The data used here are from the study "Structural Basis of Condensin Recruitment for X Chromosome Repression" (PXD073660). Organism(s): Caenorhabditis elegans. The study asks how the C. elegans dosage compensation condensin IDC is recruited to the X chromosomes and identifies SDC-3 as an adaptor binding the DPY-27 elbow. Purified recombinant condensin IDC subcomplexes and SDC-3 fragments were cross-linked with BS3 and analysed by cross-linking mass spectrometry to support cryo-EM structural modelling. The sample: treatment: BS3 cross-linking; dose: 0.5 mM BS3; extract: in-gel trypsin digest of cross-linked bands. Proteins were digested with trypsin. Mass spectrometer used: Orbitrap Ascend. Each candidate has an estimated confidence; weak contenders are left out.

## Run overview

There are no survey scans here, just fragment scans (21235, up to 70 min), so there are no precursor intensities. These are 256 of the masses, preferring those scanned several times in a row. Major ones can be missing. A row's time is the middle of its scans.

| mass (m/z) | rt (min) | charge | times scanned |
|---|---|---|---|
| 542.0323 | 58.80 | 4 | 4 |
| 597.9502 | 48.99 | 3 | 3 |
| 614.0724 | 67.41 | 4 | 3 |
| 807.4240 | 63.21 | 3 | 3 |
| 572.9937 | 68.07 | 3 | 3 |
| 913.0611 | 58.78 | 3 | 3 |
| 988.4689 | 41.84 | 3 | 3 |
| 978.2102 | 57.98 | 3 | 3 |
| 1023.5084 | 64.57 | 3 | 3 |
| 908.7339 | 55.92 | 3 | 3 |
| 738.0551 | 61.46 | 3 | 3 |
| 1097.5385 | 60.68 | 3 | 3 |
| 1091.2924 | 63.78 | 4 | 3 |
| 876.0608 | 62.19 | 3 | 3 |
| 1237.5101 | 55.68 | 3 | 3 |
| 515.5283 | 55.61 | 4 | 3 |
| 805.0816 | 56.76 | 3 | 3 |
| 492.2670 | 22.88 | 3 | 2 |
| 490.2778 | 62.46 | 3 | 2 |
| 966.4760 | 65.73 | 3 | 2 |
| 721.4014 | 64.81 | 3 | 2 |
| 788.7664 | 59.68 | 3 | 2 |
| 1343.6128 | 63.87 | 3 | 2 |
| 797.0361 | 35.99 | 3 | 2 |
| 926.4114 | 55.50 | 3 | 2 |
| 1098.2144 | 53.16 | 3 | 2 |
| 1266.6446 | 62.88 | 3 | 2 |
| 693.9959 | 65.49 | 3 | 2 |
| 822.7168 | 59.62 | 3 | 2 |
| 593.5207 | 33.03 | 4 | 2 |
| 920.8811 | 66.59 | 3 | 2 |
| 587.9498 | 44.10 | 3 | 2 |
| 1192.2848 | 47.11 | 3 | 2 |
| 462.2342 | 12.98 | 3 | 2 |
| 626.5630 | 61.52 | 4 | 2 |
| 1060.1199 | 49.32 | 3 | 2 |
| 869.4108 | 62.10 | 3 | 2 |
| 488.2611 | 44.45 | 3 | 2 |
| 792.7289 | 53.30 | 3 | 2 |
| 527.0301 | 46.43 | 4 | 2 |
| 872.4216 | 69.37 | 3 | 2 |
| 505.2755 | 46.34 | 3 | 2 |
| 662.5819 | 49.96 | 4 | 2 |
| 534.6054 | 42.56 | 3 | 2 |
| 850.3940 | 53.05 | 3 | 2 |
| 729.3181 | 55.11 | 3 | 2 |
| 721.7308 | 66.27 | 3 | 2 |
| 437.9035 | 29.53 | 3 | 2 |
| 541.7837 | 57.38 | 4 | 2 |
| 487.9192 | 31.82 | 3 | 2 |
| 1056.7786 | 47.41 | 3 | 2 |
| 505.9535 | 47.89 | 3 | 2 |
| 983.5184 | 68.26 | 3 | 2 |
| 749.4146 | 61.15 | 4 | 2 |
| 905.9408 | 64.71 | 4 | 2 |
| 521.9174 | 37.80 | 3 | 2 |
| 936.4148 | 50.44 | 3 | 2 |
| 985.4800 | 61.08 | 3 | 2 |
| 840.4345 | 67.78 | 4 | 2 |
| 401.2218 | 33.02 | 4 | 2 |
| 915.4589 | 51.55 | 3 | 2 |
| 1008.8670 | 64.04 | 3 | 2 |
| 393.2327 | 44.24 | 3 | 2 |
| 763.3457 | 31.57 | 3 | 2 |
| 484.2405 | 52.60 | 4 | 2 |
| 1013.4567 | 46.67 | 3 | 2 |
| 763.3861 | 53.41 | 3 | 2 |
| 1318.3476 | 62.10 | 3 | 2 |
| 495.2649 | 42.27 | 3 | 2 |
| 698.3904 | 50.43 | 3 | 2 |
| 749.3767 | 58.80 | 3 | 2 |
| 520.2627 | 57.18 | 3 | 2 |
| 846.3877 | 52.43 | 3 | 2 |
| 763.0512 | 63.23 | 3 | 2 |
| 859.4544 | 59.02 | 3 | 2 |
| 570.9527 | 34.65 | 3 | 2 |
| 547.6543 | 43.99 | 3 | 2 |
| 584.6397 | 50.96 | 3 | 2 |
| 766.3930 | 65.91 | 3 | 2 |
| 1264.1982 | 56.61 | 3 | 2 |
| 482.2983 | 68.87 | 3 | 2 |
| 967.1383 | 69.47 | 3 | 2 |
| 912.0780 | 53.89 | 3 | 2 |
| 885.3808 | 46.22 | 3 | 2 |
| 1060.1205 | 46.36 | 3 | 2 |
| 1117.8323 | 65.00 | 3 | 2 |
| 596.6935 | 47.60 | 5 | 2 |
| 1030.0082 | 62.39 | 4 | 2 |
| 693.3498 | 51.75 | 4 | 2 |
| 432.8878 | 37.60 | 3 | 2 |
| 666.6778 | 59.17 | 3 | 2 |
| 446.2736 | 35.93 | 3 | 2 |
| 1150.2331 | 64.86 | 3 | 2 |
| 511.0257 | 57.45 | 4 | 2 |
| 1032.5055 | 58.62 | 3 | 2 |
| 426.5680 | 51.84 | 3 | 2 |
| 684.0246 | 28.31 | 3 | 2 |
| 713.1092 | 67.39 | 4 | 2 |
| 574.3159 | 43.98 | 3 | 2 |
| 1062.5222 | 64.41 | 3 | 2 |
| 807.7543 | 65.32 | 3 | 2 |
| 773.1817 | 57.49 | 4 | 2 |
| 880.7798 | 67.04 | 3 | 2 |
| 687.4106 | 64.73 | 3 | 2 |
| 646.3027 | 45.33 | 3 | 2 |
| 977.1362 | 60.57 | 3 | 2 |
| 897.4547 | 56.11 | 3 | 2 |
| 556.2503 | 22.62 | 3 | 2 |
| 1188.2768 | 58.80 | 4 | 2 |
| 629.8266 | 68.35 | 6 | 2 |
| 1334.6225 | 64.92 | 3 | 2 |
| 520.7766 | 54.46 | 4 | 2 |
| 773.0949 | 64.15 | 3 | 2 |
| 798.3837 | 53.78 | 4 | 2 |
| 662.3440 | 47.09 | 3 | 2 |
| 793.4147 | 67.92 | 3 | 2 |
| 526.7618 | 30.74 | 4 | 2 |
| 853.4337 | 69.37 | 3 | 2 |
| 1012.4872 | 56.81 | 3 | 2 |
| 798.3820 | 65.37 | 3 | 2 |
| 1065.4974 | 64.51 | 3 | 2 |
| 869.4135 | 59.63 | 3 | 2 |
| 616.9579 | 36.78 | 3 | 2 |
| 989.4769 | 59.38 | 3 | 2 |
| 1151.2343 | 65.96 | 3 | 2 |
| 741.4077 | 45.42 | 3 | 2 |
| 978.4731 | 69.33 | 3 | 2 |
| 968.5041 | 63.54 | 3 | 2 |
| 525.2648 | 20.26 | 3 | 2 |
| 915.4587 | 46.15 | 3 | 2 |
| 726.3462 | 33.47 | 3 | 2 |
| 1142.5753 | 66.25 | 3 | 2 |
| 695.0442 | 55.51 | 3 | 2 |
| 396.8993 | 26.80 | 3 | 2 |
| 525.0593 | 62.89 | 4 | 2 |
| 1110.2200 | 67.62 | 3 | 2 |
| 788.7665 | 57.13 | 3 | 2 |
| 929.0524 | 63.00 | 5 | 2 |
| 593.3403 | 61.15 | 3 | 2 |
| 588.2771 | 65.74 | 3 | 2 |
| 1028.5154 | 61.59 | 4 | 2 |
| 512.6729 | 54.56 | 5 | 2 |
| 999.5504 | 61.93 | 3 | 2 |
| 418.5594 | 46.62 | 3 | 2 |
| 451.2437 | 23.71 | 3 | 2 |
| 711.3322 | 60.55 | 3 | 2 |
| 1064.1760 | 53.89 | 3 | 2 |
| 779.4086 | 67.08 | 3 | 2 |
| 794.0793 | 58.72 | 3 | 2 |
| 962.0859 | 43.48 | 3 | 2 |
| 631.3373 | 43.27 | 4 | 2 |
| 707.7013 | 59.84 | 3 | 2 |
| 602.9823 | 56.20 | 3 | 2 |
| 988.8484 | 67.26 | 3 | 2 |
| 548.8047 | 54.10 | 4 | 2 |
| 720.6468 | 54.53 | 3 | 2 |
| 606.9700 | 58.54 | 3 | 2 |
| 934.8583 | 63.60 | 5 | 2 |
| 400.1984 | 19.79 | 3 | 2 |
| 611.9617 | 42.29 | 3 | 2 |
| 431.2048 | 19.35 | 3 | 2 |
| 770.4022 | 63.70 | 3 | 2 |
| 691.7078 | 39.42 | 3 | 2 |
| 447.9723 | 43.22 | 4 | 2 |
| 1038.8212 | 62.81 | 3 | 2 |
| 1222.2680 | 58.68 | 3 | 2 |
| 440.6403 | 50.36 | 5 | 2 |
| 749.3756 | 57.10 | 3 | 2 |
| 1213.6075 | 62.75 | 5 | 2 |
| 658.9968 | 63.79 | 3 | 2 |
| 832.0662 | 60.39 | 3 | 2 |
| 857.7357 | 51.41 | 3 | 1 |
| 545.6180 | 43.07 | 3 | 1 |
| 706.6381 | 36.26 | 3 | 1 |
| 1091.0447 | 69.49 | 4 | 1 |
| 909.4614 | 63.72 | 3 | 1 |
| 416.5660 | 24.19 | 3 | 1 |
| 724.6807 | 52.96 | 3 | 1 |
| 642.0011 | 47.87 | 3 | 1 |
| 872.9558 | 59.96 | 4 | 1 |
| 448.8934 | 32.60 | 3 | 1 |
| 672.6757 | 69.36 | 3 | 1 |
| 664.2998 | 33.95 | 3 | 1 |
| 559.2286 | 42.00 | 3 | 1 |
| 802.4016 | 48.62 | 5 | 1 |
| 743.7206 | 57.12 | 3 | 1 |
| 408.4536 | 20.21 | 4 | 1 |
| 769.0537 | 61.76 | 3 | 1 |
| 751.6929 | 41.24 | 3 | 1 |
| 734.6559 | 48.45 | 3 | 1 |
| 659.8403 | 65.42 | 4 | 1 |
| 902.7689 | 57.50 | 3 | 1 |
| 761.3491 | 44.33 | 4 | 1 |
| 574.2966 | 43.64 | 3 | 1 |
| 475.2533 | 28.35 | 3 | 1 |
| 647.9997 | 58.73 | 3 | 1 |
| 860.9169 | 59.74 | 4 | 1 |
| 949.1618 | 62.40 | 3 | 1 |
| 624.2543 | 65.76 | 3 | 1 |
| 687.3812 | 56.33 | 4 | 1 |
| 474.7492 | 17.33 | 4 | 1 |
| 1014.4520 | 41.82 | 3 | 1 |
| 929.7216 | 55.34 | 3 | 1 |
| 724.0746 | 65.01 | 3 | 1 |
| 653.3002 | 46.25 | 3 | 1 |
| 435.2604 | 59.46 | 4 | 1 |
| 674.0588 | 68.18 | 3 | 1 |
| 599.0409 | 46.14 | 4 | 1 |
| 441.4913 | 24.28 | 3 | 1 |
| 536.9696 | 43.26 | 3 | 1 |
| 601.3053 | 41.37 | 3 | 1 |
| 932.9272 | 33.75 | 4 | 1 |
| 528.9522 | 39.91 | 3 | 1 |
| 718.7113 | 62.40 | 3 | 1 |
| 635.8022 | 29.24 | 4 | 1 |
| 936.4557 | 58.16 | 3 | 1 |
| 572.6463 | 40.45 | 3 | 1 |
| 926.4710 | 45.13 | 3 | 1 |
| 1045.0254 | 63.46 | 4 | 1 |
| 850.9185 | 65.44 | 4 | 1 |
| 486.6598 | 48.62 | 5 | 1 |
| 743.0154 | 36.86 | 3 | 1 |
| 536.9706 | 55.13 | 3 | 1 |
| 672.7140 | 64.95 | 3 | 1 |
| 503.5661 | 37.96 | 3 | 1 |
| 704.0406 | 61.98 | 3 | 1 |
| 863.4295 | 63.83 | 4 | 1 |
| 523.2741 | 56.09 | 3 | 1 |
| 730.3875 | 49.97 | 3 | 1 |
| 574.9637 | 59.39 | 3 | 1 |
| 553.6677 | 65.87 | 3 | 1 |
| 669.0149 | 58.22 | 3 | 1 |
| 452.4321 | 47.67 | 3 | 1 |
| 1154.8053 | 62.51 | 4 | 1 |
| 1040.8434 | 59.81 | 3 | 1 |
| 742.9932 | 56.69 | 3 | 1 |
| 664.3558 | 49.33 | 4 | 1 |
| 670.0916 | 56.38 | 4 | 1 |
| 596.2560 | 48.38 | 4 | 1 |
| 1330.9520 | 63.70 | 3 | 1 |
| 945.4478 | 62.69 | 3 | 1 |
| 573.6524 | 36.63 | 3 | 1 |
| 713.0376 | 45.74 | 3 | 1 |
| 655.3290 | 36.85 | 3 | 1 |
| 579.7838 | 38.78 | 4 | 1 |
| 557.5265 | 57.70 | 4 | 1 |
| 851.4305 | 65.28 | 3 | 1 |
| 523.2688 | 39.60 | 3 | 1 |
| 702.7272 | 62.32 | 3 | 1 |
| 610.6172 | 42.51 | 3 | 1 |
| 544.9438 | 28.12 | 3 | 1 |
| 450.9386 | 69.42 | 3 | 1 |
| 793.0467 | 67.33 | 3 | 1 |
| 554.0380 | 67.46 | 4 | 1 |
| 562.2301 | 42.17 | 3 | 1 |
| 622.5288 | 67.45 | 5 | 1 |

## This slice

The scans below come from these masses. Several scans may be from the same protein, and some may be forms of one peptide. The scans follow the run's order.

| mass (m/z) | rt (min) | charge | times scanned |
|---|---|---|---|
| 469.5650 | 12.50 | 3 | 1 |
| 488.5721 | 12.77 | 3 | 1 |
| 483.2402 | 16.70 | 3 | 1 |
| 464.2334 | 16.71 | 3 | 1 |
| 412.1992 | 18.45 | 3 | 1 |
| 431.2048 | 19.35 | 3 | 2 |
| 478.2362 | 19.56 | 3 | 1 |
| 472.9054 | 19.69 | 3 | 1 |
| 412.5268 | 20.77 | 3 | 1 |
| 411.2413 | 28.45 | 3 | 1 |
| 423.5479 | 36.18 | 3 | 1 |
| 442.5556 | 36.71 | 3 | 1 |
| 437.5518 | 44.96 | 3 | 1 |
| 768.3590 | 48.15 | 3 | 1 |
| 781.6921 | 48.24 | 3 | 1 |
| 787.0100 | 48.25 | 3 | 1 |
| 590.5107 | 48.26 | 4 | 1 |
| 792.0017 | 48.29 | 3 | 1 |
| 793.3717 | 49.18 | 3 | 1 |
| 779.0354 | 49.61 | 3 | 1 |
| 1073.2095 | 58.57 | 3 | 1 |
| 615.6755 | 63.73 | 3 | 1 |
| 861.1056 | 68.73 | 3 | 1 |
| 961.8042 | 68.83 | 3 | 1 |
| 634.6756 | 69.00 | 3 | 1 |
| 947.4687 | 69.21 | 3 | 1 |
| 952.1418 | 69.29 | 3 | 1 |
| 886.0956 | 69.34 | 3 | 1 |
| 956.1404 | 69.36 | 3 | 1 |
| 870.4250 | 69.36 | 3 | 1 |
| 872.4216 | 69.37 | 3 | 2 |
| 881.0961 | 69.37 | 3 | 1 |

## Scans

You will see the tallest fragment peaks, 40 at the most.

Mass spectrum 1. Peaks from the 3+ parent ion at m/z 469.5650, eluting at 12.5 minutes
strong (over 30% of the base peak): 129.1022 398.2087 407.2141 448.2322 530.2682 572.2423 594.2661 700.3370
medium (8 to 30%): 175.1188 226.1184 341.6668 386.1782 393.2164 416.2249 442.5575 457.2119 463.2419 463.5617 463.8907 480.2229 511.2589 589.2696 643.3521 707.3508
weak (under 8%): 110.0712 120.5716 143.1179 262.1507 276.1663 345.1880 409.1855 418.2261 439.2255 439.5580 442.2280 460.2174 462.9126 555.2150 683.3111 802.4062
Assignment: RNDADKINAM[+15.9949]SR (prob. 0.99)
Source protein: Condensin complex subunit capg-1 (capg-1, G5EFJ4)
Assigned peaks: prec-CH4SO^3+ at 448.2322, b5 at 572.2423, y5 at 594.2661, y5-CH4SO at 530.2682, b6 at 700.3370, b7-H2O^2+ at 398.2087, b7^2+ at 407.2141, y4 at 480.2229, b3 at 386.1782, y6 at 707.3508, prec-NH3^3+ at 463.8907, y6-CH4SO at 643.3521, y4-CH4SO at 416.2249, b4 at 457.2119, b6-H2O^2+ at 341.6668, prec-H2O^3+ at 463.5617, y9^2+ at 511.2589, y1 at 175.1188, y3 at 409.1855, y3-CH4SO at 345.1880, y2 at 262.1507, b6-NH3 at 683.3111, b5-NH3 at 555.2150, y7^2+ at 418.2261

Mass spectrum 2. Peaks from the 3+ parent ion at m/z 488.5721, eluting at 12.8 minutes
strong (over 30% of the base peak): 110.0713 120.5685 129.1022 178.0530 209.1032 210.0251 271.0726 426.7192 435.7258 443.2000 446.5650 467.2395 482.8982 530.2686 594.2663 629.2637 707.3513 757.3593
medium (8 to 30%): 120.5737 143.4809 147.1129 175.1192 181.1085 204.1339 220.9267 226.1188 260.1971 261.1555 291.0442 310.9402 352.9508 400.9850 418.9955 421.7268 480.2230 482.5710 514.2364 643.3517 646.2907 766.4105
Relative to scan 1, the neutral mass is about 57.02 Da heavier. Recurring here: scan 1's y1, y4, y5 and y6. Shifted by that mass, divided by the ion's charge: scan 1's b3 to 443.2000, b4 to 514.2364, b5 to 629.2637, b6 to 757.3593, b7^2+ to 435.7258.
Assignment: [+57.0215]-RNDADKINAM[+15.9949]SR (prob. 0.55); RND[+57.0215]ADKINAM[+15.9949]SR (prob. 0.20)
Source protein: Condensin complex subunit capg-1 (capg-1, G5EFJ4), if the peptide is right
Assigned peaks for the leading candidate: b5 at 629.2637, y5 at 594.2663, prec-CH4SO^3+ at 467.2395, y5-CH4SO at 530.2686, b6 at 757.3593, b7^2+ at 435.7258, b3 at 443.2000, y6 at 707.3513, b7-H2O^2+ at 426.7192, prec-NH3^3+ at 482.8982, y1 at 175.1192, y6-CH4SO at 643.3517, y4 at 480.2230, b4 at 514.2364, prec-H2O^3+ at 482.5710

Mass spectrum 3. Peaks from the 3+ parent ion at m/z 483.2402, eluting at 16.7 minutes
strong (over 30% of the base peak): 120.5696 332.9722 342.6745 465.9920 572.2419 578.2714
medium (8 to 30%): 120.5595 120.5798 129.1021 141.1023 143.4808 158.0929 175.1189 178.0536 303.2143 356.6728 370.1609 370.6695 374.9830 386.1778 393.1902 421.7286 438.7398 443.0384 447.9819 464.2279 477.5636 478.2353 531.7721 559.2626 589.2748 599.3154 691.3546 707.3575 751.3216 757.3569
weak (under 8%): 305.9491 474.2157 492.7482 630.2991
Compared with scan 1, this peptide measures about 41.03 Da heavier. Shared peaks include scan 1's b3, b5 and y1. Moved by the same mass, divided by the ion's charge: that scan's y7^2+ to 438.7398, y9^2+ to 531.7721.
Assignment: RNDADK[+57.0215]INAMSR (prob. 0.90)
Source protein: Condensin complex subunit capg-1 (capg-1, G5EFJ4)
Assigned peaks: y5 at 578.2714, b5 at 572.2419, y6 at 691.3546, y4 at 464.2279, y1 at 175.1189, b6 at 757.3569, b6-NH3^2+ at 370.6695, b3 at 386.1778, prec-NH3^3+ at 477.5636, y3 at 393.1902, y7^2+ at 438.7398, y1-NH3 at 158.0929, y9^2+ at 531.7721, b8^2+ at 492.7482

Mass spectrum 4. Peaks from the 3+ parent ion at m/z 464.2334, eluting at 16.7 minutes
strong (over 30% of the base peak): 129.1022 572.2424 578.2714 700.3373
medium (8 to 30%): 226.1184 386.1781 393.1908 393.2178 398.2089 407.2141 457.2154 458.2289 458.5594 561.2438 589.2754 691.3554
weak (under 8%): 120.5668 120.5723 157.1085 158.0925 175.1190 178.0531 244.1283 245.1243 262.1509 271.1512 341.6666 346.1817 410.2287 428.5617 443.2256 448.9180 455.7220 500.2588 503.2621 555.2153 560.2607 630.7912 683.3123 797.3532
Relative to scan 3, this peptide measures about 57.02 Da lighter. Shared peaks include scan 3's b3, b5, y1, y3, y5 and y6. Moved by the same mass, divided by the ion's charge: that scan's b6 to 700.3373, y7^2+ to 410.2287, y9^2+ to 503.2621.
Assignment: RNDADKINAMSR (prob. 0.99)
Source protein: Condensin complex subunit capg-1 (capg-1, G5EFJ4)
Assigned peaks: y5 at 578.2714, b5 at 572.2424, b6 at 700.3373, y6 at 691.3554, b7-H2O^2+ at 398.2089, b7^2+ at 407.2141, b3 at 386.1781, prec-NH3^3+ at 458.5594, y3 at 393.1908, b4 at 457.2154, prec-H2O^3+ at 458.2289, y5-NH3 at 561.2438, b6-H2O^2+ at 341.6666, y1 at 175.1190, y2 at 262.1509, b5-NH3 at 555.2153, y7^2+ at 410.2287, b6-NH3 at 683.3123, y1-NH3 at 158.0925, y9^2+ at 503.2621, y2-NH3 at 245.1243, y6^2+ at 346.1817, b8-NH3^2+ at 455.7220, y1-H2O at 157.1085, y5-H2O at 560.2607, b2 at 271.1512, internal DK at 244.1283

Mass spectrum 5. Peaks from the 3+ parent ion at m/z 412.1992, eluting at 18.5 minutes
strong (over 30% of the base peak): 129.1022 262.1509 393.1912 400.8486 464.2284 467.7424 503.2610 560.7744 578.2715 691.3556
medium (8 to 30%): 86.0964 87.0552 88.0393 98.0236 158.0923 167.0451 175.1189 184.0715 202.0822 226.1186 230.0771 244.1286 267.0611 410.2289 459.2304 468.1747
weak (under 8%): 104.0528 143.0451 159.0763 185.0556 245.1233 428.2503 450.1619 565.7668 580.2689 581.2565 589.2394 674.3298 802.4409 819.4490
Against scan 4, this peptide measures about 156.10 Da lighter. Recurring here: scan 4's y1, y2, y3, y5, y6, y7^2+ and y9^2+. Shifted by that mass: that scan's b3 to 230.0771 (b2 here).
Assignment: NDADKINAMSR (prob. 0.99)
Source protein: Condensin complex subunit capg-1 (capg-1, G5EFJ4)
Assigned peaks: y5 at 578.2715, y6 at 691.3556, y2 at 262.1509, y3 at 393.1912, y4 at 464.2284, y9^2+ at 503.2610, y8^2+ at 467.7424, y10^2+ at 560.7744, y7^2+ at 410.2289, a1 at 87.0552, b2 at 230.0771, a2 at 202.0822, y1 at 175.1189, internal DK at 244.1286, imm. L/I at 86.0964, imm. D at 88.0393, y8-NH3^2+ at 459.2304, y1-NH3 at 158.0923, internal ADKI at 428.2503, y7 at 819.4490, y6-NH3 at 674.3298, imm. M at 104.0528, y2-NH3 at 245.1233

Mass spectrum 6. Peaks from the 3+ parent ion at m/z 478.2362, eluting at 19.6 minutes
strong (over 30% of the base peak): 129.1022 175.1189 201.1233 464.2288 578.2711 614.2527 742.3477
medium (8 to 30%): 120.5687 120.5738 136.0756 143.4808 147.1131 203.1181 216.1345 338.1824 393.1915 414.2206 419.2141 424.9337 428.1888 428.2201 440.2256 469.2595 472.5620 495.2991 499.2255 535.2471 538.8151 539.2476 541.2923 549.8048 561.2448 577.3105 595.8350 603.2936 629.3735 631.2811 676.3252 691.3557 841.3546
Compared with scan 3, this peptide measures about 15.01 Da lighter. Shared peaks include that scan's y1, y3, y4, y5 and y6. Moved by the same mass: scan 3's b6 to 742.3477.
Assignment: [+42.0106]-RNDADKINAMSR (prob. 0.80)
Source protein: Condensin complex subunit capg-1 (capg-1, G5EFJ4), if the peptide is right
Assigned peaks: y5 at 578.2711, b5 at 614.2527, b6 at 742.3477, y4 at 464.2288, y1 at 175.1189, y6 at 691.3557, prec-NH3^3+ at 472.5620, b7-H2O^2+ at 419.2141, b7^2+ at 428.2201, b3 at 428.1888, b4 at 499.2255, y3 at 393.1915, y5-NH3 at 561.2448

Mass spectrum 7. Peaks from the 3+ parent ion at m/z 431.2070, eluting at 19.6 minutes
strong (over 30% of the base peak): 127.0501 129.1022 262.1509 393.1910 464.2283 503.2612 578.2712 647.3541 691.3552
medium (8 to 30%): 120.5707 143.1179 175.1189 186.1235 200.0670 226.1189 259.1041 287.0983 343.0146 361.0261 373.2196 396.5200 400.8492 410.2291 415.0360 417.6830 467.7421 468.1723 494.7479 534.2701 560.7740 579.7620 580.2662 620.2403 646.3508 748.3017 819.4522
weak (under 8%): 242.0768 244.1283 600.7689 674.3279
Compared with scan 5, the neutral mass is about 57.02 Da heavier. Recurring here: that scan's y4, y5, y6, y7, y7^2+, y8^2+, y9^2+ and y10^2+. Shifted by that mass: that scan's b2 to 287.0983.
Assignment: [+57.0215]-NDADKINAMSR (prob. 0.85)
Source protein: Condensin complex subunit capg-1 (capg-1, G5EFJ4)
Assigned peaks: y5 at 578.2712, y6 at 691.3552, y9^2+ at 503.2612, y4 at 464.2283, y2 at 262.1509, y3 at 393.1910, y8^2+ at 467.7421, y7^2+ at 410.2291, y10^2+ at 560.7740, y1 at 175.1189, b2 at 287.0983, y7 at 819.4522, y9-NH3^2+ at 494.7479, a2 at 259.1041, internal DK at 244.1283, y6-NH3 at 674.3279

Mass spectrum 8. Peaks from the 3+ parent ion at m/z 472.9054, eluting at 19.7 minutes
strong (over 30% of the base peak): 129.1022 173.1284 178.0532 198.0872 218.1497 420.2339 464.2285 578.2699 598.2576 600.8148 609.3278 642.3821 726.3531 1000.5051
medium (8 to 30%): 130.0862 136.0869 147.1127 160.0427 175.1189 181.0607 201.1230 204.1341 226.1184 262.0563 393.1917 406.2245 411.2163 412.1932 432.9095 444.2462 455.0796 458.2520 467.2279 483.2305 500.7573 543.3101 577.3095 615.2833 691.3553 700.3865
Against scan 4, the neutral mass is about 26.02 Da heavier. Shared peaks include that scan's y1, y3, y5 and y6. Shifted by that mass: scan 4's b3 to 412.1932, b4 to 483.2305, b5 to 598.2576, b6 to 726.3531.
Assignment: [+26.0157]-RNDADKINAMSR (prob. 0.80)
Source protein: Condensin complex subunit capg-1 (capg-1, G5EFJ4), if the peptide is right
Assigned peaks: y5 at 578.2699, b5 at 598.2576, b6 at 726.3531, b3-NH3^2+ at 198.0872, y4 at 464.2285, y6 at 691.3553, prec-NH3^3+ at 467.2279, b7-H2O^2+ at 411.2163, b3 at 412.1932, y3 at 393.1917, y1 at 175.1189, b4 at 483.2305

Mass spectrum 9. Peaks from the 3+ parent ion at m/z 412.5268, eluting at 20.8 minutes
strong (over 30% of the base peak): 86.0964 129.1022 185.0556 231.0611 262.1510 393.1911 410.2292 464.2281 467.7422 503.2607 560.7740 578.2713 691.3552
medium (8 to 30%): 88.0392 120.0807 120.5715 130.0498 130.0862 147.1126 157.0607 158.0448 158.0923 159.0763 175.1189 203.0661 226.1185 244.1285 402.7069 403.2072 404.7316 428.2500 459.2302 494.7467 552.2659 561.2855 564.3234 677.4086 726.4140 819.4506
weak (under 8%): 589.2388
Against scan 5, this peptide measures about 0.98 Da heavier. Recurring here: that scan's y4, y5, y6, y7, y7^2+, y8^2+, y9^2+ and y10^2+. Moved by the same mass: that scan's b2 to 231.0611.
Assignment: N[+0.9840]DADKINAMSR (prob. 0.99)
Source protein: Condensin complex subunit capg-1 (capg-1, G5EFJ4)
Assigned peaks: y5 at 578.2713, y6 at 691.3552, y9^2+ at 503.2607, y4 at 464.2281, y8^2+ at 467.7422, b2 at 231.0611, y2 at 262.1510, y3 at 393.1911, y10^2+ at 560.7740, y7^2+ at 410.2292, imm. L/I at 86.0964, y1 at 175.1189, a1 at 88.0392, a2 at 203.0661, internal DK at 244.1285, y9-NH3^2+ at 494.7467, internal ADKI at 428.2500, y7 at 819.4506, y10-NH3^2+ at 552.2659, y8-NH3^2+ at 459.2302, y1-NH3 at 158.0923

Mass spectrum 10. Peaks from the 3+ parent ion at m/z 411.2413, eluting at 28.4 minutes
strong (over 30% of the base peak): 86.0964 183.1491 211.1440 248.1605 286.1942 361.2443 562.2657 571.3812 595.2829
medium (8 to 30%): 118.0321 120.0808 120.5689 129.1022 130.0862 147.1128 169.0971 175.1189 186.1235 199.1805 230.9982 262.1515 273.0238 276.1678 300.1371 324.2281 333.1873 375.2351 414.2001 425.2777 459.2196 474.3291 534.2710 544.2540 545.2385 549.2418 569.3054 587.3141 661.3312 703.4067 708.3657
Assignment: [+57.0215]-MKSSAVPIITK (prob. 0.40); MK[+57.0215]SSAVPIITK (prob. 0.25); M[+57.0215]KSSAVPIITK (prob. 0.10)
Source protein: Condensin complex subunit capg-1 (capg-1, G5EFJ4), if the peptide is right
Assigned peaks for the leading candidate: y5 at 571.3812, y5^2+ at 286.1942, b5 at 562.2657, internal PI-CO at 183.1491, y3 at 361.2443, y2 at 248.1605, internal PI at 211.1440, imm. L/I at 86.0964, y1-H2O at 129.1022, b5-H2O at 544.2540, y1 at 147.1128, b2-NH3 at 300.1371, y4 at 474.3291, b6 at 661.3312, y1-NH3 at 130.0862, internal PII at 324.2281, a5 at 534.2710, b5-NH3 at 545.2385, internal PIIT at 425.2777

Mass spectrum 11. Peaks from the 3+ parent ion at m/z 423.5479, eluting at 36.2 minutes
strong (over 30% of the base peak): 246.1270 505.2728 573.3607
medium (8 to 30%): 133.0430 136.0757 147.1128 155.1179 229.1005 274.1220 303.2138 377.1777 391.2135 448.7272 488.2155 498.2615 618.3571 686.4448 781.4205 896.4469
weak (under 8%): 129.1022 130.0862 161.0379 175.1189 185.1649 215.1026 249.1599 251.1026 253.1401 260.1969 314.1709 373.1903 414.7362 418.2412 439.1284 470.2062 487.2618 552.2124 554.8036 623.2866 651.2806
Assignment: C[+57.0215]LVDYISDRK (prob. 0.99)
Source protein: Condensin complex subunit capg-1 (capg-1, G5EFJ4)
Assigned peaks: y4 at 505.2728, a2 at 246.1270, imm. Y at 136.0757, y8^2+ at 498.2615, y5 at 618.3571, b2 at 274.1220, b4 at 488.2155, y7 at 896.4469, y7^2+ at 448.7272, a1 at 133.0430, y6 at 781.4205, y2 at 303.2138, y6^2+ at 391.2135, y1 at 147.1128, b5 at 651.2806, b3 at 373.1903, y3 at 418.2412, y9^2+ at 554.8036, y1-NH3 at 130.0862, y4^2+ at 253.1401, a5 at 623.2866, internal VD at 215.1026, y4-H2O at 487.2618, y1-H2O at 129.1022, b4-H2O at 470.2062

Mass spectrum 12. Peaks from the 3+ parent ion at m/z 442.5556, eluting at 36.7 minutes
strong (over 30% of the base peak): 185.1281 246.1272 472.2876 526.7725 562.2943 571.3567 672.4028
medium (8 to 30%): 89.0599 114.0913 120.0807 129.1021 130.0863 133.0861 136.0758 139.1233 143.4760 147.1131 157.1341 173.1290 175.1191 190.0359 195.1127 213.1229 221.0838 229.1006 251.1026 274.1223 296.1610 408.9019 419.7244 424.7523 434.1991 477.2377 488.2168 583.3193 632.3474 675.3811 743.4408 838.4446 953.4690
Compared with scan 11, this peptide measures about 57.02 Da heavier. Recurring here: scan 11's b2, b4 and y1. Shifted by that mass, divided by the ion's charge: scan 11's y4 to 562.2943, y5 to 675.3811, y6 to 838.4446, y6^2+ to 419.7244, y7 to 953.4690.
Assignment: C[+57.0215]LVDYISD[+57.0215]RK (prob. 0.70)
Source protein: Condensin complex subunit capg-1 (capg-1, G5EFJ4), if the peptide is right
Assigned peaks: y4 at 562.2943, a2 at 246.1272, y8^2+ at 526.7725, y1-H2O at 129.1021, imm. Y at 136.0758, y6^2+ at 419.7244, y7^2+ at 477.2377, y5 at 675.3811, y1 at 147.1131, y7 at 953.4690, b2 at 274.1223, y6 at 838.4446, y1-NH3 at 130.0863, y9^2+ at 583.3193, b4 at 488.2168

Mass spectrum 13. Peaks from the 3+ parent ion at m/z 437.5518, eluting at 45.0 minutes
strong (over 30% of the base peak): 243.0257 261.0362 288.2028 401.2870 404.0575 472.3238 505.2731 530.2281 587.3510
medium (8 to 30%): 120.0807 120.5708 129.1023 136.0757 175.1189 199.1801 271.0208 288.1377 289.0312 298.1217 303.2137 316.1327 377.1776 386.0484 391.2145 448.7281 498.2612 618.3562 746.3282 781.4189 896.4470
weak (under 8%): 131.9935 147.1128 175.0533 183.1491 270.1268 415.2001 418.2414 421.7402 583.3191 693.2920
Compared with scan 11, the neutral mass is about 42.01 Da heavier. Recurring here: that scan's y3, y4, y5, y6, y6^2+, y7, y7^2+ and y8^2+. Shifted by that mass: that scan's b2 to 316.1327, b3 to 415.2001, b4 to 530.2281, b5 to 693.2920.
Assignment: [+42.0106]-C[+57.0215]LVDYISDRK (prob. 0.90)
Source protein: Condensin complex subunit capg-1 (capg-1, G5EFJ4)
Assigned peaks: y4 at 505.2731, b4 at 530.2281, y8^2+ at 498.2612, imm. Y at 136.0757, a2 at 288.1377, y5 at 618.3562, y7 at 896.4470, b2-H2O at 298.1217, y7^2+ at 448.7281, y2 at 303.2137, y1-H2O at 129.1023, b2 at 316.1327, y6 at 781.4189, y6^2+ at 391.2145, y1 at 147.1128, a1 at 175.0533, y3 at 418.2414, b3 at 415.2001, b5 at 693.2920

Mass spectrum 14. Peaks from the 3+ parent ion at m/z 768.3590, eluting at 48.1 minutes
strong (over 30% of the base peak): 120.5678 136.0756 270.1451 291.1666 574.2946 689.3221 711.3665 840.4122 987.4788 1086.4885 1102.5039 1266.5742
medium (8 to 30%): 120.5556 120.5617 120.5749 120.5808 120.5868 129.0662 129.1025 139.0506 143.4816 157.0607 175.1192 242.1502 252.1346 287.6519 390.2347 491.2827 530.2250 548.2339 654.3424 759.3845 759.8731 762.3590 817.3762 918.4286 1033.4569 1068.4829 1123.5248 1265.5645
Assignment: ST[-18.0106]VGSILDDSELADTQDPSTNR (prob. 0.15); S[-18.0106]TVGSILDDSELADTQDPSTNR (prob. 0.10)
Source protein: Condensin complex subunit capg-1 (capg-1, G5EFJ4), if the peptide is right
Assigned peaks for the leading candidate: y5 at 574.2946, b3 at 270.1451, b11 at 1086.4885, y6 at 689.3221, y9 at 1033.4569, prec-H2O^3+ at 762.3590, y7 at 817.3762, y1 at 175.1192, a3 at 242.1502, y8 at 918.4286, b11-H2O at 1068.4829, y5^2+ at 287.6519, b3-H2O at 252.1346

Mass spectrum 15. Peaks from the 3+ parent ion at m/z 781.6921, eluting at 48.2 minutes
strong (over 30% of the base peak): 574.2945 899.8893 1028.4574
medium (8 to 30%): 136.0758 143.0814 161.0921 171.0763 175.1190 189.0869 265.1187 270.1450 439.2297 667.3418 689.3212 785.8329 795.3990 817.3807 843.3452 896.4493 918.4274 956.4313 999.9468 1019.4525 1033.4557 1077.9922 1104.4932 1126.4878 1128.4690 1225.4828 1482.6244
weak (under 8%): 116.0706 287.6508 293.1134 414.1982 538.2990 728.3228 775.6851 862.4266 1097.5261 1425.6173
Assignment: STVGSILDDSELADTQDPSTNR + a sodium ion in place of a proton (+21.982 Da) (site open) (prob. 0.90)
Source protein: Condensin complex subunit capg-1 (capg-1, G5EFJ4)
Assigned peaks: y5 at 574.2945, y19^2+ at 1028.4574, y16^2+ at 899.8893, y20^2+ at 1077.9922, y15^2+ at 843.3452, b3-H2O at 270.1450, y6 at 689.3212, y17^2+ at 956.4313, y9 at 1033.4557, y18^2+ at 999.9468, y8 at 918.4274, y7 at 817.3807, b2 at 189.0869, a2 at 161.0921, b11 at 1126.4878, y10 at 1104.4932, b2-H2O at 171.0763, y14^2+ at 785.8329, y19-H2O^2+ at 1019.4525, y1 at 175.1190, prec-H2O^3+ at 775.6851, b5-H2O at 414.1982, y5^2+ at 287.6508, y13^2+ at 728.3228

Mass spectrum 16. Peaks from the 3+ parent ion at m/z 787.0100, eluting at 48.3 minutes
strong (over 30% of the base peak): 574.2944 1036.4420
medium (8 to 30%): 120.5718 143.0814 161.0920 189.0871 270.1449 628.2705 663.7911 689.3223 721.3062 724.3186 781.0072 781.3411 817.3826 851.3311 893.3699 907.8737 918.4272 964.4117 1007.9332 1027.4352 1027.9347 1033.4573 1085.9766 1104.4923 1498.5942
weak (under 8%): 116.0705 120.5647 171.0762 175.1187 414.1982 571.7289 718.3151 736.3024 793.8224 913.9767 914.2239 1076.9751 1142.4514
Assignment: unidentified

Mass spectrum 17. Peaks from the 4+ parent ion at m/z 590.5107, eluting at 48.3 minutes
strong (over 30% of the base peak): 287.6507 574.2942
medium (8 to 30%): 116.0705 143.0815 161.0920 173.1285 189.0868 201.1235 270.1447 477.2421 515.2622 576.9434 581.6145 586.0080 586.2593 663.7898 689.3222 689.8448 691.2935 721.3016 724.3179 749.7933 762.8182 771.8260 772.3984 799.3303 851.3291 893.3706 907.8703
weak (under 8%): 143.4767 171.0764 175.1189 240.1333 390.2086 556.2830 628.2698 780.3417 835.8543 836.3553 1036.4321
Assignment: STVGSILDDSELADTQDPSTNR + a calcium ion in place of two protons (+37.947 Da) (site open) (prob. 0.40)
Source protein: Condensin complex subunit capg-1 (capg-1, G5EFJ4), if the peptide is right
Assigned peaks: y5 at 574.2942, y5^2+ at 287.6507, y4 at 477.2421, a2 at 161.0920, y6 at 689.3222, b2 at 189.0868, y15^2+ at 851.3291, y16^2+ at 907.8703, prec-H2O^4+ at 586.0080, internal TV at 201.1235, b3-H2O at 270.1447, internal TV-CO at 173.1285, prec-NH3^4+ at 586.2593, y19^2+ at 1036.4321, b2-H2O at 171.0764, y5-H2O at 556.2830, y1 at 175.1189, y3 at 390.2086

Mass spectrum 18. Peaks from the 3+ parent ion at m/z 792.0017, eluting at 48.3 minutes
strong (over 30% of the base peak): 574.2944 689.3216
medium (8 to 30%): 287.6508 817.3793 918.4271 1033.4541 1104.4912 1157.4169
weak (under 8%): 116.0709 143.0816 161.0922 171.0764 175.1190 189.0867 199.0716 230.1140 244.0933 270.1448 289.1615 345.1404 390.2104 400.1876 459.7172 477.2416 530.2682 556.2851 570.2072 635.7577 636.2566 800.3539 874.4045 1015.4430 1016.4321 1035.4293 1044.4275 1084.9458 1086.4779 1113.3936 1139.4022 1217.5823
Compared with scan 15, this peptide measures about 30.93 Da heavier. The peaks in common include that scan's y1, y5, y5^2+, y6, y7, y8, y9 and y10. Moved by the same mass: that scan's b11 to 1157.4169.
Assignment: STVGSILDDSELADTQDPSTNR and an iron(III) ion in place of three protons (+52.911 Da), position not fixed by the fragments (prob. 0.90)
Source protein: Condensin complex subunit capg-1 (capg-1, G5EFJ4)
Assigned peaks: y5 at 574.2944, y6 at 689.3216, y9 at 1033.4541, y7 at 817.3793, b11 at 1157.4169, y8 at 918.4271, y10 at 1104.4912, y5^2+ at 287.6508, b2 at 189.0867, b3-H2O at 270.1448, b11-H2O at 1139.4022, y4 at 477.2416, y1 at 175.1190, y7-NH3 at 800.3539, a2 at 161.0922, y11 at 1217.5823, b2-H2O at 171.0764, y9-H2O at 1015.4430, y20-NH3^2+ at 1084.9458, y2 at 289.1615, y8^2+ at 459.7172, y7-H2O^2+ at 400.1876, y9-NH3 at 1016.4321, y10-H2O at 1086.4779, y3 at 390.2104, y5-H2O at 556.2851, internal TQ at 230.1140, internal DTQ at 345.1404, internal QD at 244.0933

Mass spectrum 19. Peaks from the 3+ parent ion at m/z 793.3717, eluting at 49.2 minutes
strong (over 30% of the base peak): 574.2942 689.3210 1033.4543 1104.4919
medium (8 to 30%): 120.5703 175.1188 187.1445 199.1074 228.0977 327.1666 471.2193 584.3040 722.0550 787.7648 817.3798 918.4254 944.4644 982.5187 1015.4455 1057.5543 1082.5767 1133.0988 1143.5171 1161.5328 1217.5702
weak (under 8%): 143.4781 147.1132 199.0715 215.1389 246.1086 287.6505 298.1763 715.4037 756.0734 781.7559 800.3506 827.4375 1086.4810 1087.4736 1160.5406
Assignment: [+57.0215]-STVGSILDDSELADTQDPSTNR (prob. 0.35)
Source protein: Condensin complex subunit capg-1 (capg-1, G5EFJ4), if the peptide is right
Assigned peaks: y5 at 574.2942, y9 at 1033.4543, y10 at 1104.4919, y6 at 689.3210, y7 at 817.3798, y8 at 918.4254, b11 at 1161.5328, b6-H2O at 584.3040, b3-H2O at 327.1666, b11-H2O at 1143.5171, y11 at 1217.5702, b5-H2O at 471.2193, y1 at 175.1188, y9-H2O at 1015.4455, b2-H2O at 228.0977, y10-NH3 at 1087.4736, y5^2+ at 287.6505, b7 at 715.4037, y7-NH3 at 800.3506, y10-H2O at 1086.4810, b2 at 246.1086

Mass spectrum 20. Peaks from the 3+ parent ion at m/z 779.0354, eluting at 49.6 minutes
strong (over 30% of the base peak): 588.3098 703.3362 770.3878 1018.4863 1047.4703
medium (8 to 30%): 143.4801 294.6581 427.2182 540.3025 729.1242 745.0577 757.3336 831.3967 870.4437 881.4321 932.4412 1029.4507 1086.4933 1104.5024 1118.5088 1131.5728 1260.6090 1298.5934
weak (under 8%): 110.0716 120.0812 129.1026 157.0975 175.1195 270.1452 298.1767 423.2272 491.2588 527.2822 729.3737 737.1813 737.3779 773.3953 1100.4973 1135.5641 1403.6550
Assignment: unassigned

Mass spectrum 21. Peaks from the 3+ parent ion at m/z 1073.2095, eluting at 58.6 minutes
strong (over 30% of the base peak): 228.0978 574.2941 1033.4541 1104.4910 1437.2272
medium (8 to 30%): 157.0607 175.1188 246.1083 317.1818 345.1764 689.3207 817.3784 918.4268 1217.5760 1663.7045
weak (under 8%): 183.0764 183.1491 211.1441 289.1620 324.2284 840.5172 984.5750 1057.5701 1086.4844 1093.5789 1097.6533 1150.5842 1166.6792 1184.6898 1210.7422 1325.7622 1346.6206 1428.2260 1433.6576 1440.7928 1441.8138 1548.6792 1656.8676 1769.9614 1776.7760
Against scan 18, this peptide measures about 843.62 Da heavier. Shared peaks include scan 18's y2, y5, y6, y7, y8, y9, y10 and y11.
Assignment: SSAVPIITKSTVGSILDDSELADTQDPSTNR (prob. 0.99)
Source protein: Condensin complex subunit capg-1 (capg-1, G5EFJ4)
Assigned peaks: y5 at 574.2941, y10 at 1104.4910, y9 at 1033.4541, b3-H2O at 228.0978, y27^2+ at 1437.2272, y8 at 918.4268, y11 at 1217.5760, y6 at 689.3207, b4 at 345.1764, a4 at 317.1818, b3 at 246.1083, y7 at 817.3784, y15 at 1663.7045, b2-H2O at 157.0607, y1 at 175.1188, b15 at 1441.8138, b12 at 1184.6898, y12 at 1346.6206, y14 at 1548.6792, y13 at 1433.6576, y16 at 1776.7760, internal PII at 324.2284, b10 at 984.5750, y10-H2O at 1086.4844, b12-H2O at 1166.6792, y2 at 289.1620, b21^2+ at 1057.5701, internal PI at 211.1441, y27-H2O^2+ at 1428.2260, internal PI-CO at 183.1491

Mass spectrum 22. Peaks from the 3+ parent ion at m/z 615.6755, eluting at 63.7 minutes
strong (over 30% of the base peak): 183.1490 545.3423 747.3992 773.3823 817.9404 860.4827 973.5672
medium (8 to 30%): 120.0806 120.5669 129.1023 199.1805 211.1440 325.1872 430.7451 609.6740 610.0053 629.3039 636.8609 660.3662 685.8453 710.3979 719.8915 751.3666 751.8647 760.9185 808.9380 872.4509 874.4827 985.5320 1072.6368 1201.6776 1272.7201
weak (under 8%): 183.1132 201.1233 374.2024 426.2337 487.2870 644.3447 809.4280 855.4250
Assignment: PINTFAEVLISDLREK (prob. 0.99)
Source protein: Condensin complex subunit capg-1 (capg-1, G5EFJ4)
Assigned peaks: y14^2+ at 817.9404, y6 at 747.3992, a2 at 183.1490, y7 at 860.4827, y8 at 973.5672, b7 at 773.3823, y4 at 545.3423, b8 at 872.4509, y15^2+ at 874.4827, b2 at 211.1440, y5 at 660.3662, y13^2+ at 760.9185, imm. F at 120.0806, y12^2+ at 710.3979, b3 at 325.1872, y9 at 1072.6368, prec-NH3^3+ at 610.0053, b9 at 985.5320, y11^2+ at 636.8609, y10 at 1201.6776, y11 at 1272.7201, y7^2+ at 430.7451, y1-H2O at 129.1023, y14-H2O^2+ at 808.9380, prec-H2O^3+ at 609.6740, b8-NH3 at 855.4250, internal IS at 201.1233, y6^2+ at 374.2024, y8^2+ at 487.2870, b4 at 426.2337, internal IS-H2O at 183.1132, y14-NH3^2+ at 809.4280, b6 at 644.3447

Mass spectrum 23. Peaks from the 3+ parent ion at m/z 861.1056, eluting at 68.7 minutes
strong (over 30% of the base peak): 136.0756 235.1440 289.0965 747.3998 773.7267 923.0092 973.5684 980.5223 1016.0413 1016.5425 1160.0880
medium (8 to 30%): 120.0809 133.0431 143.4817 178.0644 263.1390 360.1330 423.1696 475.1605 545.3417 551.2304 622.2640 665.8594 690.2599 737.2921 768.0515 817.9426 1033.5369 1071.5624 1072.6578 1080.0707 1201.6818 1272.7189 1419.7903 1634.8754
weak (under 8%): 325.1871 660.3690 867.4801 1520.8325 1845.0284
Against scan 22, this peptide measures about 736.29 Da heavier. Recurring here: scan 22's y4, y5, y6, y8, y10, y11 and y14^2+.
Assignment: YVC[+57.0215]QADPINTFAEVLISDLREK (prob. 0.99)
Source protein: Condensin complex subunit capg-1 (capg-1, G5EFJ4)
Assigned peaks: y16^2+ at 923.0092, y18^2+ 13C at 1016.5425, a2 at 235.1440, y18^2+ at 1016.0413, y17^2+ at 980.5223, y20^3+ at 773.7267, y20^2+ at 1160.0880, imm. Y at 136.0756, y8 at 973.5684, internal C[+57.0215]Q at 289.0965, y6 at 747.3998, b3 at 423.1696, y19^2+ at 1080.0707, internal C[+57.0215]QAD at 475.1605, y11 at 1272.7189, y4 at 545.3417, b2 at 263.1390, imm. C(cam) at 133.0431, y10 at 1201.6818, y19-NH3^2+ at 1071.5624, b6 at 737.2921, y14^2+ at 817.9426, b5 at 622.2640, y12 at 1419.7903, internal C[+57.0215]QA at 360.1330, imm. F at 120.0809, y14 at 1634.8754, b4 at 551.2304, internal PIN at 325.1871, y13 at 1520.8325, y5 at 660.3690, y16 at 1845.0284

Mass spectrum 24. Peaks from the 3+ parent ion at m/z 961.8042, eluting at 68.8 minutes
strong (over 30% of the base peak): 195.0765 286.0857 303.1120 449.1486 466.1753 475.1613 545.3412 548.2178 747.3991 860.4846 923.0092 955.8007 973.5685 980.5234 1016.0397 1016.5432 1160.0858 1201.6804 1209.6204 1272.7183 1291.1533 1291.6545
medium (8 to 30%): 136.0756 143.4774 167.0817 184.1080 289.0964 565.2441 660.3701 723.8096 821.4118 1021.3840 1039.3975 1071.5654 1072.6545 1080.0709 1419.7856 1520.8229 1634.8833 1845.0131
Compared with scan 23, this peptide measures about 302.10 Da heavier. The peaks in common include scan 23's y13, y14, y16, y16^2+, y17^2+, y18^2+, y19^2+ and y20^2+. Shifted by that mass: that scan's b2 to 565.2441 (b4 here), b6 to 1039.3975 (b8 here).
Assignment: [+43.0058]-QMYVC[+57.0215]QADPINTFAEVLISDLREK (prob. 0.50)
Source protein: Condensin complex subunit capg-1 (capg-1, G5EFJ4), if the peptide is right
Assigned peaks: y20^2+ at 1160.0858, y16^2+ at 923.0092, prec-H2O^3+ at 955.8007, y22^2+ 13C at 1291.6545, b3-NH3 at 449.1486, y18^2+ 13C at 1016.5432, y7 at 860.4846, y8 at 973.5685, y6 at 747.3991, y11 at 1272.7183, y18^2+ at 1016.0397, b2-NH3 at 286.0857, b2 at 303.1120, y4 at 545.3412, y17^2+ at 980.5234, y21^2+ at 1209.6204, y22^2+ at 1291.1533, b4-NH3 at 548.2178, y10 at 1201.6804, b3 at 466.1753, internal C[+57.0215]QAD at 475.1613, b8 at 1039.3975, y19^2+ at 1080.0709, b8-H2O at 1021.3840, y14 at 1634.8833, y16 at 1845.0131, b4 at 565.2441, y19-NH3^2+ at 1071.5654, y12 at 1419.7856, y13 at 1520.8229, internal C[+57.0215]Q at 289.0964, imm. Y at 136.0756, y5 at 660.3701

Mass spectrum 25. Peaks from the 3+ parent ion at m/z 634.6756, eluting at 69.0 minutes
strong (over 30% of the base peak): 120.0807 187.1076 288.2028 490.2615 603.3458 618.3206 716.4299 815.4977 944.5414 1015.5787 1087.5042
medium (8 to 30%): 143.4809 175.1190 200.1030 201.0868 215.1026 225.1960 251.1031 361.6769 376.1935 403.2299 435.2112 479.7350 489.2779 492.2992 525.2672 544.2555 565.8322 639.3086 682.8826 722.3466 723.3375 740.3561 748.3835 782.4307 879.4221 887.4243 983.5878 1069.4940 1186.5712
Assignment: QADPINTFAEVLISDLR (prob. 0.90)
Source protein: Condensin complex subunit capg-1 (capg-1, G5EFJ4)
Assigned peaks: y5 at 603.3458, y6 at 716.4299, y2 at 288.2028, y4 at 490.2615, imm. F at 120.0807, y9 at 1015.5787, b10 at 1087.5042, y7 at 815.4977, y8 at 944.5414, b7 at 740.3561, y3 at 403.2299, b7-H2O at 722.3466, b8 at 887.4243, internal AE at 201.0868, b7-NH3 at 723.3375, y1 at 175.1190, b10-H2O at 1069.4940, b6 at 639.3086, b11 at 1186.5712, b5 at 525.2672, b2 at 200.1030

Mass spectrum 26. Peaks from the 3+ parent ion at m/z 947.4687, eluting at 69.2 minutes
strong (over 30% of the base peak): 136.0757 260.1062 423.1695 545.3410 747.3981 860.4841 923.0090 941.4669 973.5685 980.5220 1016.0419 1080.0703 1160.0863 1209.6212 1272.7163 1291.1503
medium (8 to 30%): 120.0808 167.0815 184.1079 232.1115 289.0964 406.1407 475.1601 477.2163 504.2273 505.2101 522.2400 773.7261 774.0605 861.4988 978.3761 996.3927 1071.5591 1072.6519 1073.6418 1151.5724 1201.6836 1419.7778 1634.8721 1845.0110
Against scan 23, the neutral mass is about 259.09 Da heavier. Shared peaks include that scan's y12, y14, y16, y16^2+, y17^2+, y18^2+, y19^2+ and y20^2+. Moved by the same mass: scan 23's b2 to 522.2400 (b4 here), b6 to 996.3927 (b8 here).
Assignment: QMYVC[+57.0215]QADPINTFAEVLISDLREK (prob. 0.99)
Source protein: Condensin complex subunit capg-1 (capg-1, G5EFJ4)
Assigned peaks: y20^2+ at 1160.0863, y16^2+ at 923.0090, prec-H2O^3+ at 941.4669, b3 at 423.1695, y18^2+ at 1016.0419, y17^2+ at 980.5220, y8 at 973.5685, y6 at 747.3981, y7 at 860.4841, b2 at 260.1062, y4 at 545.3410, imm. Y at 136.0757, y11 at 1272.7163, y21^2+ at 1209.6212, y22^2+ at 1291.1503, y19^2+ at 1080.0703, y16 at 1845.0110, internal C[+57.0215]QAD at 475.1601, b4-NH3 at 505.2101, b3-NH3 at 406.1407, internal C[+57.0215]Q at 289.0964, y10 at 1201.6836, y19-NH3^2+ at 1071.5591, a2 at 232.1115, b4 at 522.2400, y12 at 1419.7778, y14 at 1634.8721, b8-H2O at 978.3761, b8 at 996.3927, imm. F at 120.0808, y20-NH3^2+ at 1151.5724, b4-H2O at 504.2273

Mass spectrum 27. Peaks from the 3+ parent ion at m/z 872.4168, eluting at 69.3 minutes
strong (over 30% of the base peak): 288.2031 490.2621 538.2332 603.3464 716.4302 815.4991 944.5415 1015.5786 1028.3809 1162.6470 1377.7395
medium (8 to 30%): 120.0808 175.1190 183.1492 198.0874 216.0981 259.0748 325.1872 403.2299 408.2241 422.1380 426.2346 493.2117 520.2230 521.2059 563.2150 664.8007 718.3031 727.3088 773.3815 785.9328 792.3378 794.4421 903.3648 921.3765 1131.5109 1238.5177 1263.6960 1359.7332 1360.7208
Compared with scan 25, the neutral mass is about 713.22 Da heavier. Recurring here: scan 25's y2, y3, y4, y5, y6, y7, y8 and y9. Shifted by that mass: scan 25's b5 to 1238.5177 (b10 here).
Assignment: QM[+31.9898]YVC[+57.0215]QADPINTFAEVLISDLR (prob. 0.80)
Source protein: Condensin complex subunit capg-1 (capg-1, G5EFJ4), if the peptide is right
Assigned peaks: y9 at 1015.5786, y6 at 716.4302, y2 at 288.2031, y5 at 603.3464, y8 at 944.5415, b8 at 1028.3809, y7 at 815.4991, y12 at 1377.7395, y4 at 490.2621, y10 at 1162.6470, y11 at 1263.6960, y3 at 403.2299, internal PIN at 325.1872, imm. F at 120.0808, y12-NH3 at 1360.7208, internal NT at 216.0981, y1 at 175.1190, b10 at 1238.5177, y14-NH3^2+ at 785.9328, y14^2+ at 794.4421, internal PINT at 426.2346, y12-H2O at 1359.7332, internal NT-H2O at 198.0874

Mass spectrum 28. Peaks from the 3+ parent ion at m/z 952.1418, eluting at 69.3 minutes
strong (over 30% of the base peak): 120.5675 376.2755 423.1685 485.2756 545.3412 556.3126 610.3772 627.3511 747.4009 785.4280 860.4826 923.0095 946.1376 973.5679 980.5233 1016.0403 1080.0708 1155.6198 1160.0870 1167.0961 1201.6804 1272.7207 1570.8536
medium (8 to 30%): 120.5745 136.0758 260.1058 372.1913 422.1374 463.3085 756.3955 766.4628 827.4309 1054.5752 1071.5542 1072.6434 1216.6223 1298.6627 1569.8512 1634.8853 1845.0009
Assignment: none found

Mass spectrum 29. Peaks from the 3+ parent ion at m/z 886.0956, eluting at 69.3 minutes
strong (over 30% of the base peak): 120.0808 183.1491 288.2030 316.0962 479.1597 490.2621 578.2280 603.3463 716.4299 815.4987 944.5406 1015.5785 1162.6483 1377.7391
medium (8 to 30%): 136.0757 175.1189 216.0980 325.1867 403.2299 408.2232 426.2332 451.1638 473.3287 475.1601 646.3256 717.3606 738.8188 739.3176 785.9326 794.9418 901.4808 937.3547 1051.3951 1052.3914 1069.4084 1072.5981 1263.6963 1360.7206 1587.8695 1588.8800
Assignment: unassigned

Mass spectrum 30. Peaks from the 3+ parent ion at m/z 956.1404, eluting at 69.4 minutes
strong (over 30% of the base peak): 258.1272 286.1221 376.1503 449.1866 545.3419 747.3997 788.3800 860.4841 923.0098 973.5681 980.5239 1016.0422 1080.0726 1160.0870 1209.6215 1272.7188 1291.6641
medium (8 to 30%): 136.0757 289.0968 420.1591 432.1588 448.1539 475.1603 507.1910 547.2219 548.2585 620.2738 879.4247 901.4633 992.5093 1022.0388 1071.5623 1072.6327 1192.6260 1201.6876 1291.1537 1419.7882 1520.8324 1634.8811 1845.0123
Against scan 26, the neutral mass is about 26.02 Da heavier. The peaks in common include that scan's y16, y16^2+, y17^2+, y18^2+, y19^2+, y20^2+, y21^2+ and y22^2+. Shifted by that mass: scan 26's b2 to 286.1221, b3 to 449.1866, b4 to 548.2585.
Assignment: [+26.0157]-QMYVC[+57.0215]QADPINTFAEVLISDLREK (prob. 0.90)
Source protein: Condensin complex subunit capg-1 (capg-1, G5EFJ4)
Assigned peaks: y16^2+ at 923.0098, y20^2+ at 1160.0870, y18^2+ at 1016.0422, y22^2+ 13C at 1291.6641, b2 at 286.1221, y17^2+ at 980.5239, b3 at 449.1866, y6 at 747.3997, a2 at 258.1272, y8 at 973.5681, y4 at 545.3419, y21^2+ at 1209.6215, y11 at 1272.7188, y7 at 860.4841, y19^2+ at 1080.0726, y22^2+ at 1291.1537, internal C[+57.0215]QAD at 475.1603, y12 at 1419.7882, b3-NH3 at 432.1588, internal C[+57.0215]Q at 289.0968, y16 at 1845.0123, imm. Y at 136.0757, y10 at 1201.6876, b4 at 548.2585, y19-NH3^2+ at 1071.5623, y14 at 1634.8811, y13 at 1520.8324, y9 at 1072.6327

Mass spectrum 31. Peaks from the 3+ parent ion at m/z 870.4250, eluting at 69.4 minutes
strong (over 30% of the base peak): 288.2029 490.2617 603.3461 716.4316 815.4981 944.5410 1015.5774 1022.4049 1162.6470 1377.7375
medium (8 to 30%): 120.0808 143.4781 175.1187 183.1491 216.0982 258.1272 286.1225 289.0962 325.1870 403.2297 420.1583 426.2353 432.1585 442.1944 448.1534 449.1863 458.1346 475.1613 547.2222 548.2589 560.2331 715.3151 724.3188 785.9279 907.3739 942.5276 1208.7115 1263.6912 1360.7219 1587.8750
Relative to scan 30, the neutral mass is about 257.15 Da lighter. The peaks in common include scan 30's b2, b3 and b4. Shifted by that mass: that scan's y4 to 288.2029 (y2 here), y6 to 490.2617 (y4 here), y7 to 603.3461 (y5 here), y8 to 716.4316 (y6 here), y9 to 815.4981 (y7 here).
Assignment: [+26.0157]-QMYVC[+57.0215]QADPINTFAEVLISDLR (prob. 0.85)
Source protein: Condensin complex subunit capg-1 (capg-1, G5EFJ4)
Assigned peaks: y9 at 1015.5774, y6 at 716.4316, y2 at 288.2029, y5 at 603.3461, y8 at 944.5410, y12 at 1377.7375, y7 at 815.4981, y4 at 490.2617, y10 at 1162.6470, b8 at 1022.4049, internal C[+57.0215]QAD at 475.1613, y11 at 1263.6912, b2 at 286.1225, b3 at 449.1863, b4 at 548.2589, y3 at 403.2297, y1 at 175.1187, internal PIN at 325.1870, a2 at 258.1272, imm. F at 120.0808, b7 at 907.3739, internal C[+57.0215]Q at 289.0962, y12-NH3 at 1360.7219, b3-NH3 at 432.1585, y14 at 1587.8750, y14-NH3^2+ at 785.9279, internal NT at 216.0982, internal PINT at 426.2353

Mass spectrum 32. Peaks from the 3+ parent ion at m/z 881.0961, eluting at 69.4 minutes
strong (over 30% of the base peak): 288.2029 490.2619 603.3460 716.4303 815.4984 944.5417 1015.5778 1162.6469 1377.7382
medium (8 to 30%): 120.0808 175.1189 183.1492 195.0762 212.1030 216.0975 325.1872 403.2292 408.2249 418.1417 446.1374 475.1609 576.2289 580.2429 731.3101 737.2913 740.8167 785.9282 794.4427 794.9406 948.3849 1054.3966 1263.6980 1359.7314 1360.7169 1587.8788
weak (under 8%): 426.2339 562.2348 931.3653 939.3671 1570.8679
Compared with scan 31, the neutral mass is about 32.01 Da heavier. Recurring here: scan 31's y6, y7, y8, y9, y10, y11, y12 and y14. Shifted by that mass: scan 31's b7 to 939.3671, b8 to 1054.3966.
Assignment: [+42.0106]-QM[+15.9949]YVC[+57.0215]QADPINTFAEVLISDLR (prob. 0.70)
Source protein: Condensin complex subunit capg-1 (capg-1, G5EFJ4), if the peptide is right
Assigned peaks: y9 at 1015.5778, y6 at 716.4303, y2 at 288.2029, y5 at 603.3460, y8 at 944.5417, y12 at 1377.7382, y4 at 490.2619, y10 at 1162.6469, y7 at 815.4984, b8 at 1054.3966, y11 at 1263.6980, internal PIN at 325.1872, internal C[+57.0215]QAD at 475.1609, y3 at 403.2292, imm. F at 120.0808, y12-NH3 at 1360.7169, y1 at 175.1189, b4 at 580.2429, y14 at 1587.8788, y14^2+ 13C at 794.9406, internal NT at 216.0975, y14^2+ at 794.4427, y14-NH3^2+ at 785.9282, y12-H2O at 1359.7314, internal PINT at 426.2339, b4-H2O at 562.2348, b7 at 939.3671

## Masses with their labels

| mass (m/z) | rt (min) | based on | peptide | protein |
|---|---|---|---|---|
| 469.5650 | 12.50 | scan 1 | RNDADKINAM[+15.9949]SR | capg-1 |
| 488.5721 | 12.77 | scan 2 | [+57.0215]-RNDADKINAM[+15.9949]SR (uncertain) | capg-1, if the peptide is right |
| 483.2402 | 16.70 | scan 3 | RNDADK[+57.0215]INAMSR | capg-1 |
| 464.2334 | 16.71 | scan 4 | RNDADKINAMSR | capg-1 |
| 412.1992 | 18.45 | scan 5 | NDADKINAMSR | capg-1 |
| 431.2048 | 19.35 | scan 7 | [+57.0215]-NDADKINAMSR | capg-1 |
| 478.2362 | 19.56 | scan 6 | [+42.0106]-RNDADKINAMSR (uncertain) | capg-1, if the peptide is right |
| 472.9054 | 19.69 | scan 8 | [+26.0157]-RNDADKINAMSR (uncertain) | capg-1, if the peptide is right |
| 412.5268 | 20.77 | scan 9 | N[+0.9840]DADKINAMSR | capg-1 |
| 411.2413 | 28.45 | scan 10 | [+57.0215]-MKSSAVPIITK (only a guess) | capg-1, if the peptide is right |
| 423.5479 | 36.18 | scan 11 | C[+57.0215]LVDYISDRK | capg-1 |
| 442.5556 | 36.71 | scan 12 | C[+57.0215]LVDYISD[+57.0215]RK (uncertain) | capg-1, if the peptide is right |
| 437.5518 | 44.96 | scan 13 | [+42.0106]-C[+57.0215]LVDYISDRK | capg-1 |
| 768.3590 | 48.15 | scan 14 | ST[-18.0106]VGSILDDSELADTQDPSTNR (only a guess) | capg-1, if the peptide is right |
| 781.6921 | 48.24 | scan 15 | STVGSILDDSELADTQDPSTNR + a sodium ion in place of a proton (+21.982 Da) (site open) | capg-1 |
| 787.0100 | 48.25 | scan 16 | unlabelled | - |
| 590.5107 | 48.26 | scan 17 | STVGSILDDSELADTQDPSTNR with a calcium ion in place of two protons (+37.947 Da); the site is not settled (only a guess) | capg-1, if the peptide is right |
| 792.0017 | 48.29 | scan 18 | STVGSILDDSELADTQDPSTNR with an iron(III) ion in place of three protons (+52.911 Da) (unlocalised) | capg-1 |
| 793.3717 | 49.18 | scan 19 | [+57.0215]-STVGSILDDSELADTQDPSTNR (only a guess) | capg-1, if the peptide is right |
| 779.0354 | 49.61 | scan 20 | unlabelled | - |
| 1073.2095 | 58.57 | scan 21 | SSAVPIITKSTVGSILDDSELADTQDPSTNR | capg-1 |
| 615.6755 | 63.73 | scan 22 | PINTFAEVLISDLREK | capg-1 |
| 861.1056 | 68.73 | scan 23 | YVC[+57.0215]QADPINTFAEVLISDLREK | capg-1 |
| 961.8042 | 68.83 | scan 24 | [+43.0058]-QMYVC[+57.0215]QADPINTFAEVLISDLREK (uncertain) | capg-1, if the peptide is right |
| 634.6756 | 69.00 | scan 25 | QADPINTFAEVLISDLR | capg-1 |
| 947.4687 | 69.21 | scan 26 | QMYVC[+57.0215]QADPINTFAEVLISDLREK | capg-1 |
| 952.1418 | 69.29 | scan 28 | unlabelled | - |
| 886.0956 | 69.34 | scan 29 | unlabelled | - |
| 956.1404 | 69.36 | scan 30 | [+26.0157]-QMYVC[+57.0215]QADPINTFAEVLISDLREK | capg-1 |
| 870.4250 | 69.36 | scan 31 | [+26.0157]-QMYVC[+57.0215]QADPINTFAEVLISDLR | capg-1 |
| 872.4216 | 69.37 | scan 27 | QM[+31.9898]YVC[+57.0215]QADPINTFAEVLISDLR (uncertain) | capg-1, if the peptide is right |
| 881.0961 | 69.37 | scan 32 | [+42.0106]-QM[+15.9949]YVC[+57.0215]QADPINTFAEVLISDLR (uncertain) | capg-1, if the peptide is right |

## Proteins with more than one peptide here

- Scans 1, 3, 4, 5, 7, 9, 11, 13, 15, 18, 21, 22, 23, 25, 26, 30 and 31: 10 peptides of Condensin complex subunit capg-1 (capg-1, G5EFJ4). These scans cover residues 444-467, 470-500 and 508-529 of its 1153 residues. Scans 2, 6, 8, 10, 12, 14, 17, 19, 24, 27 and 32 may belong here too.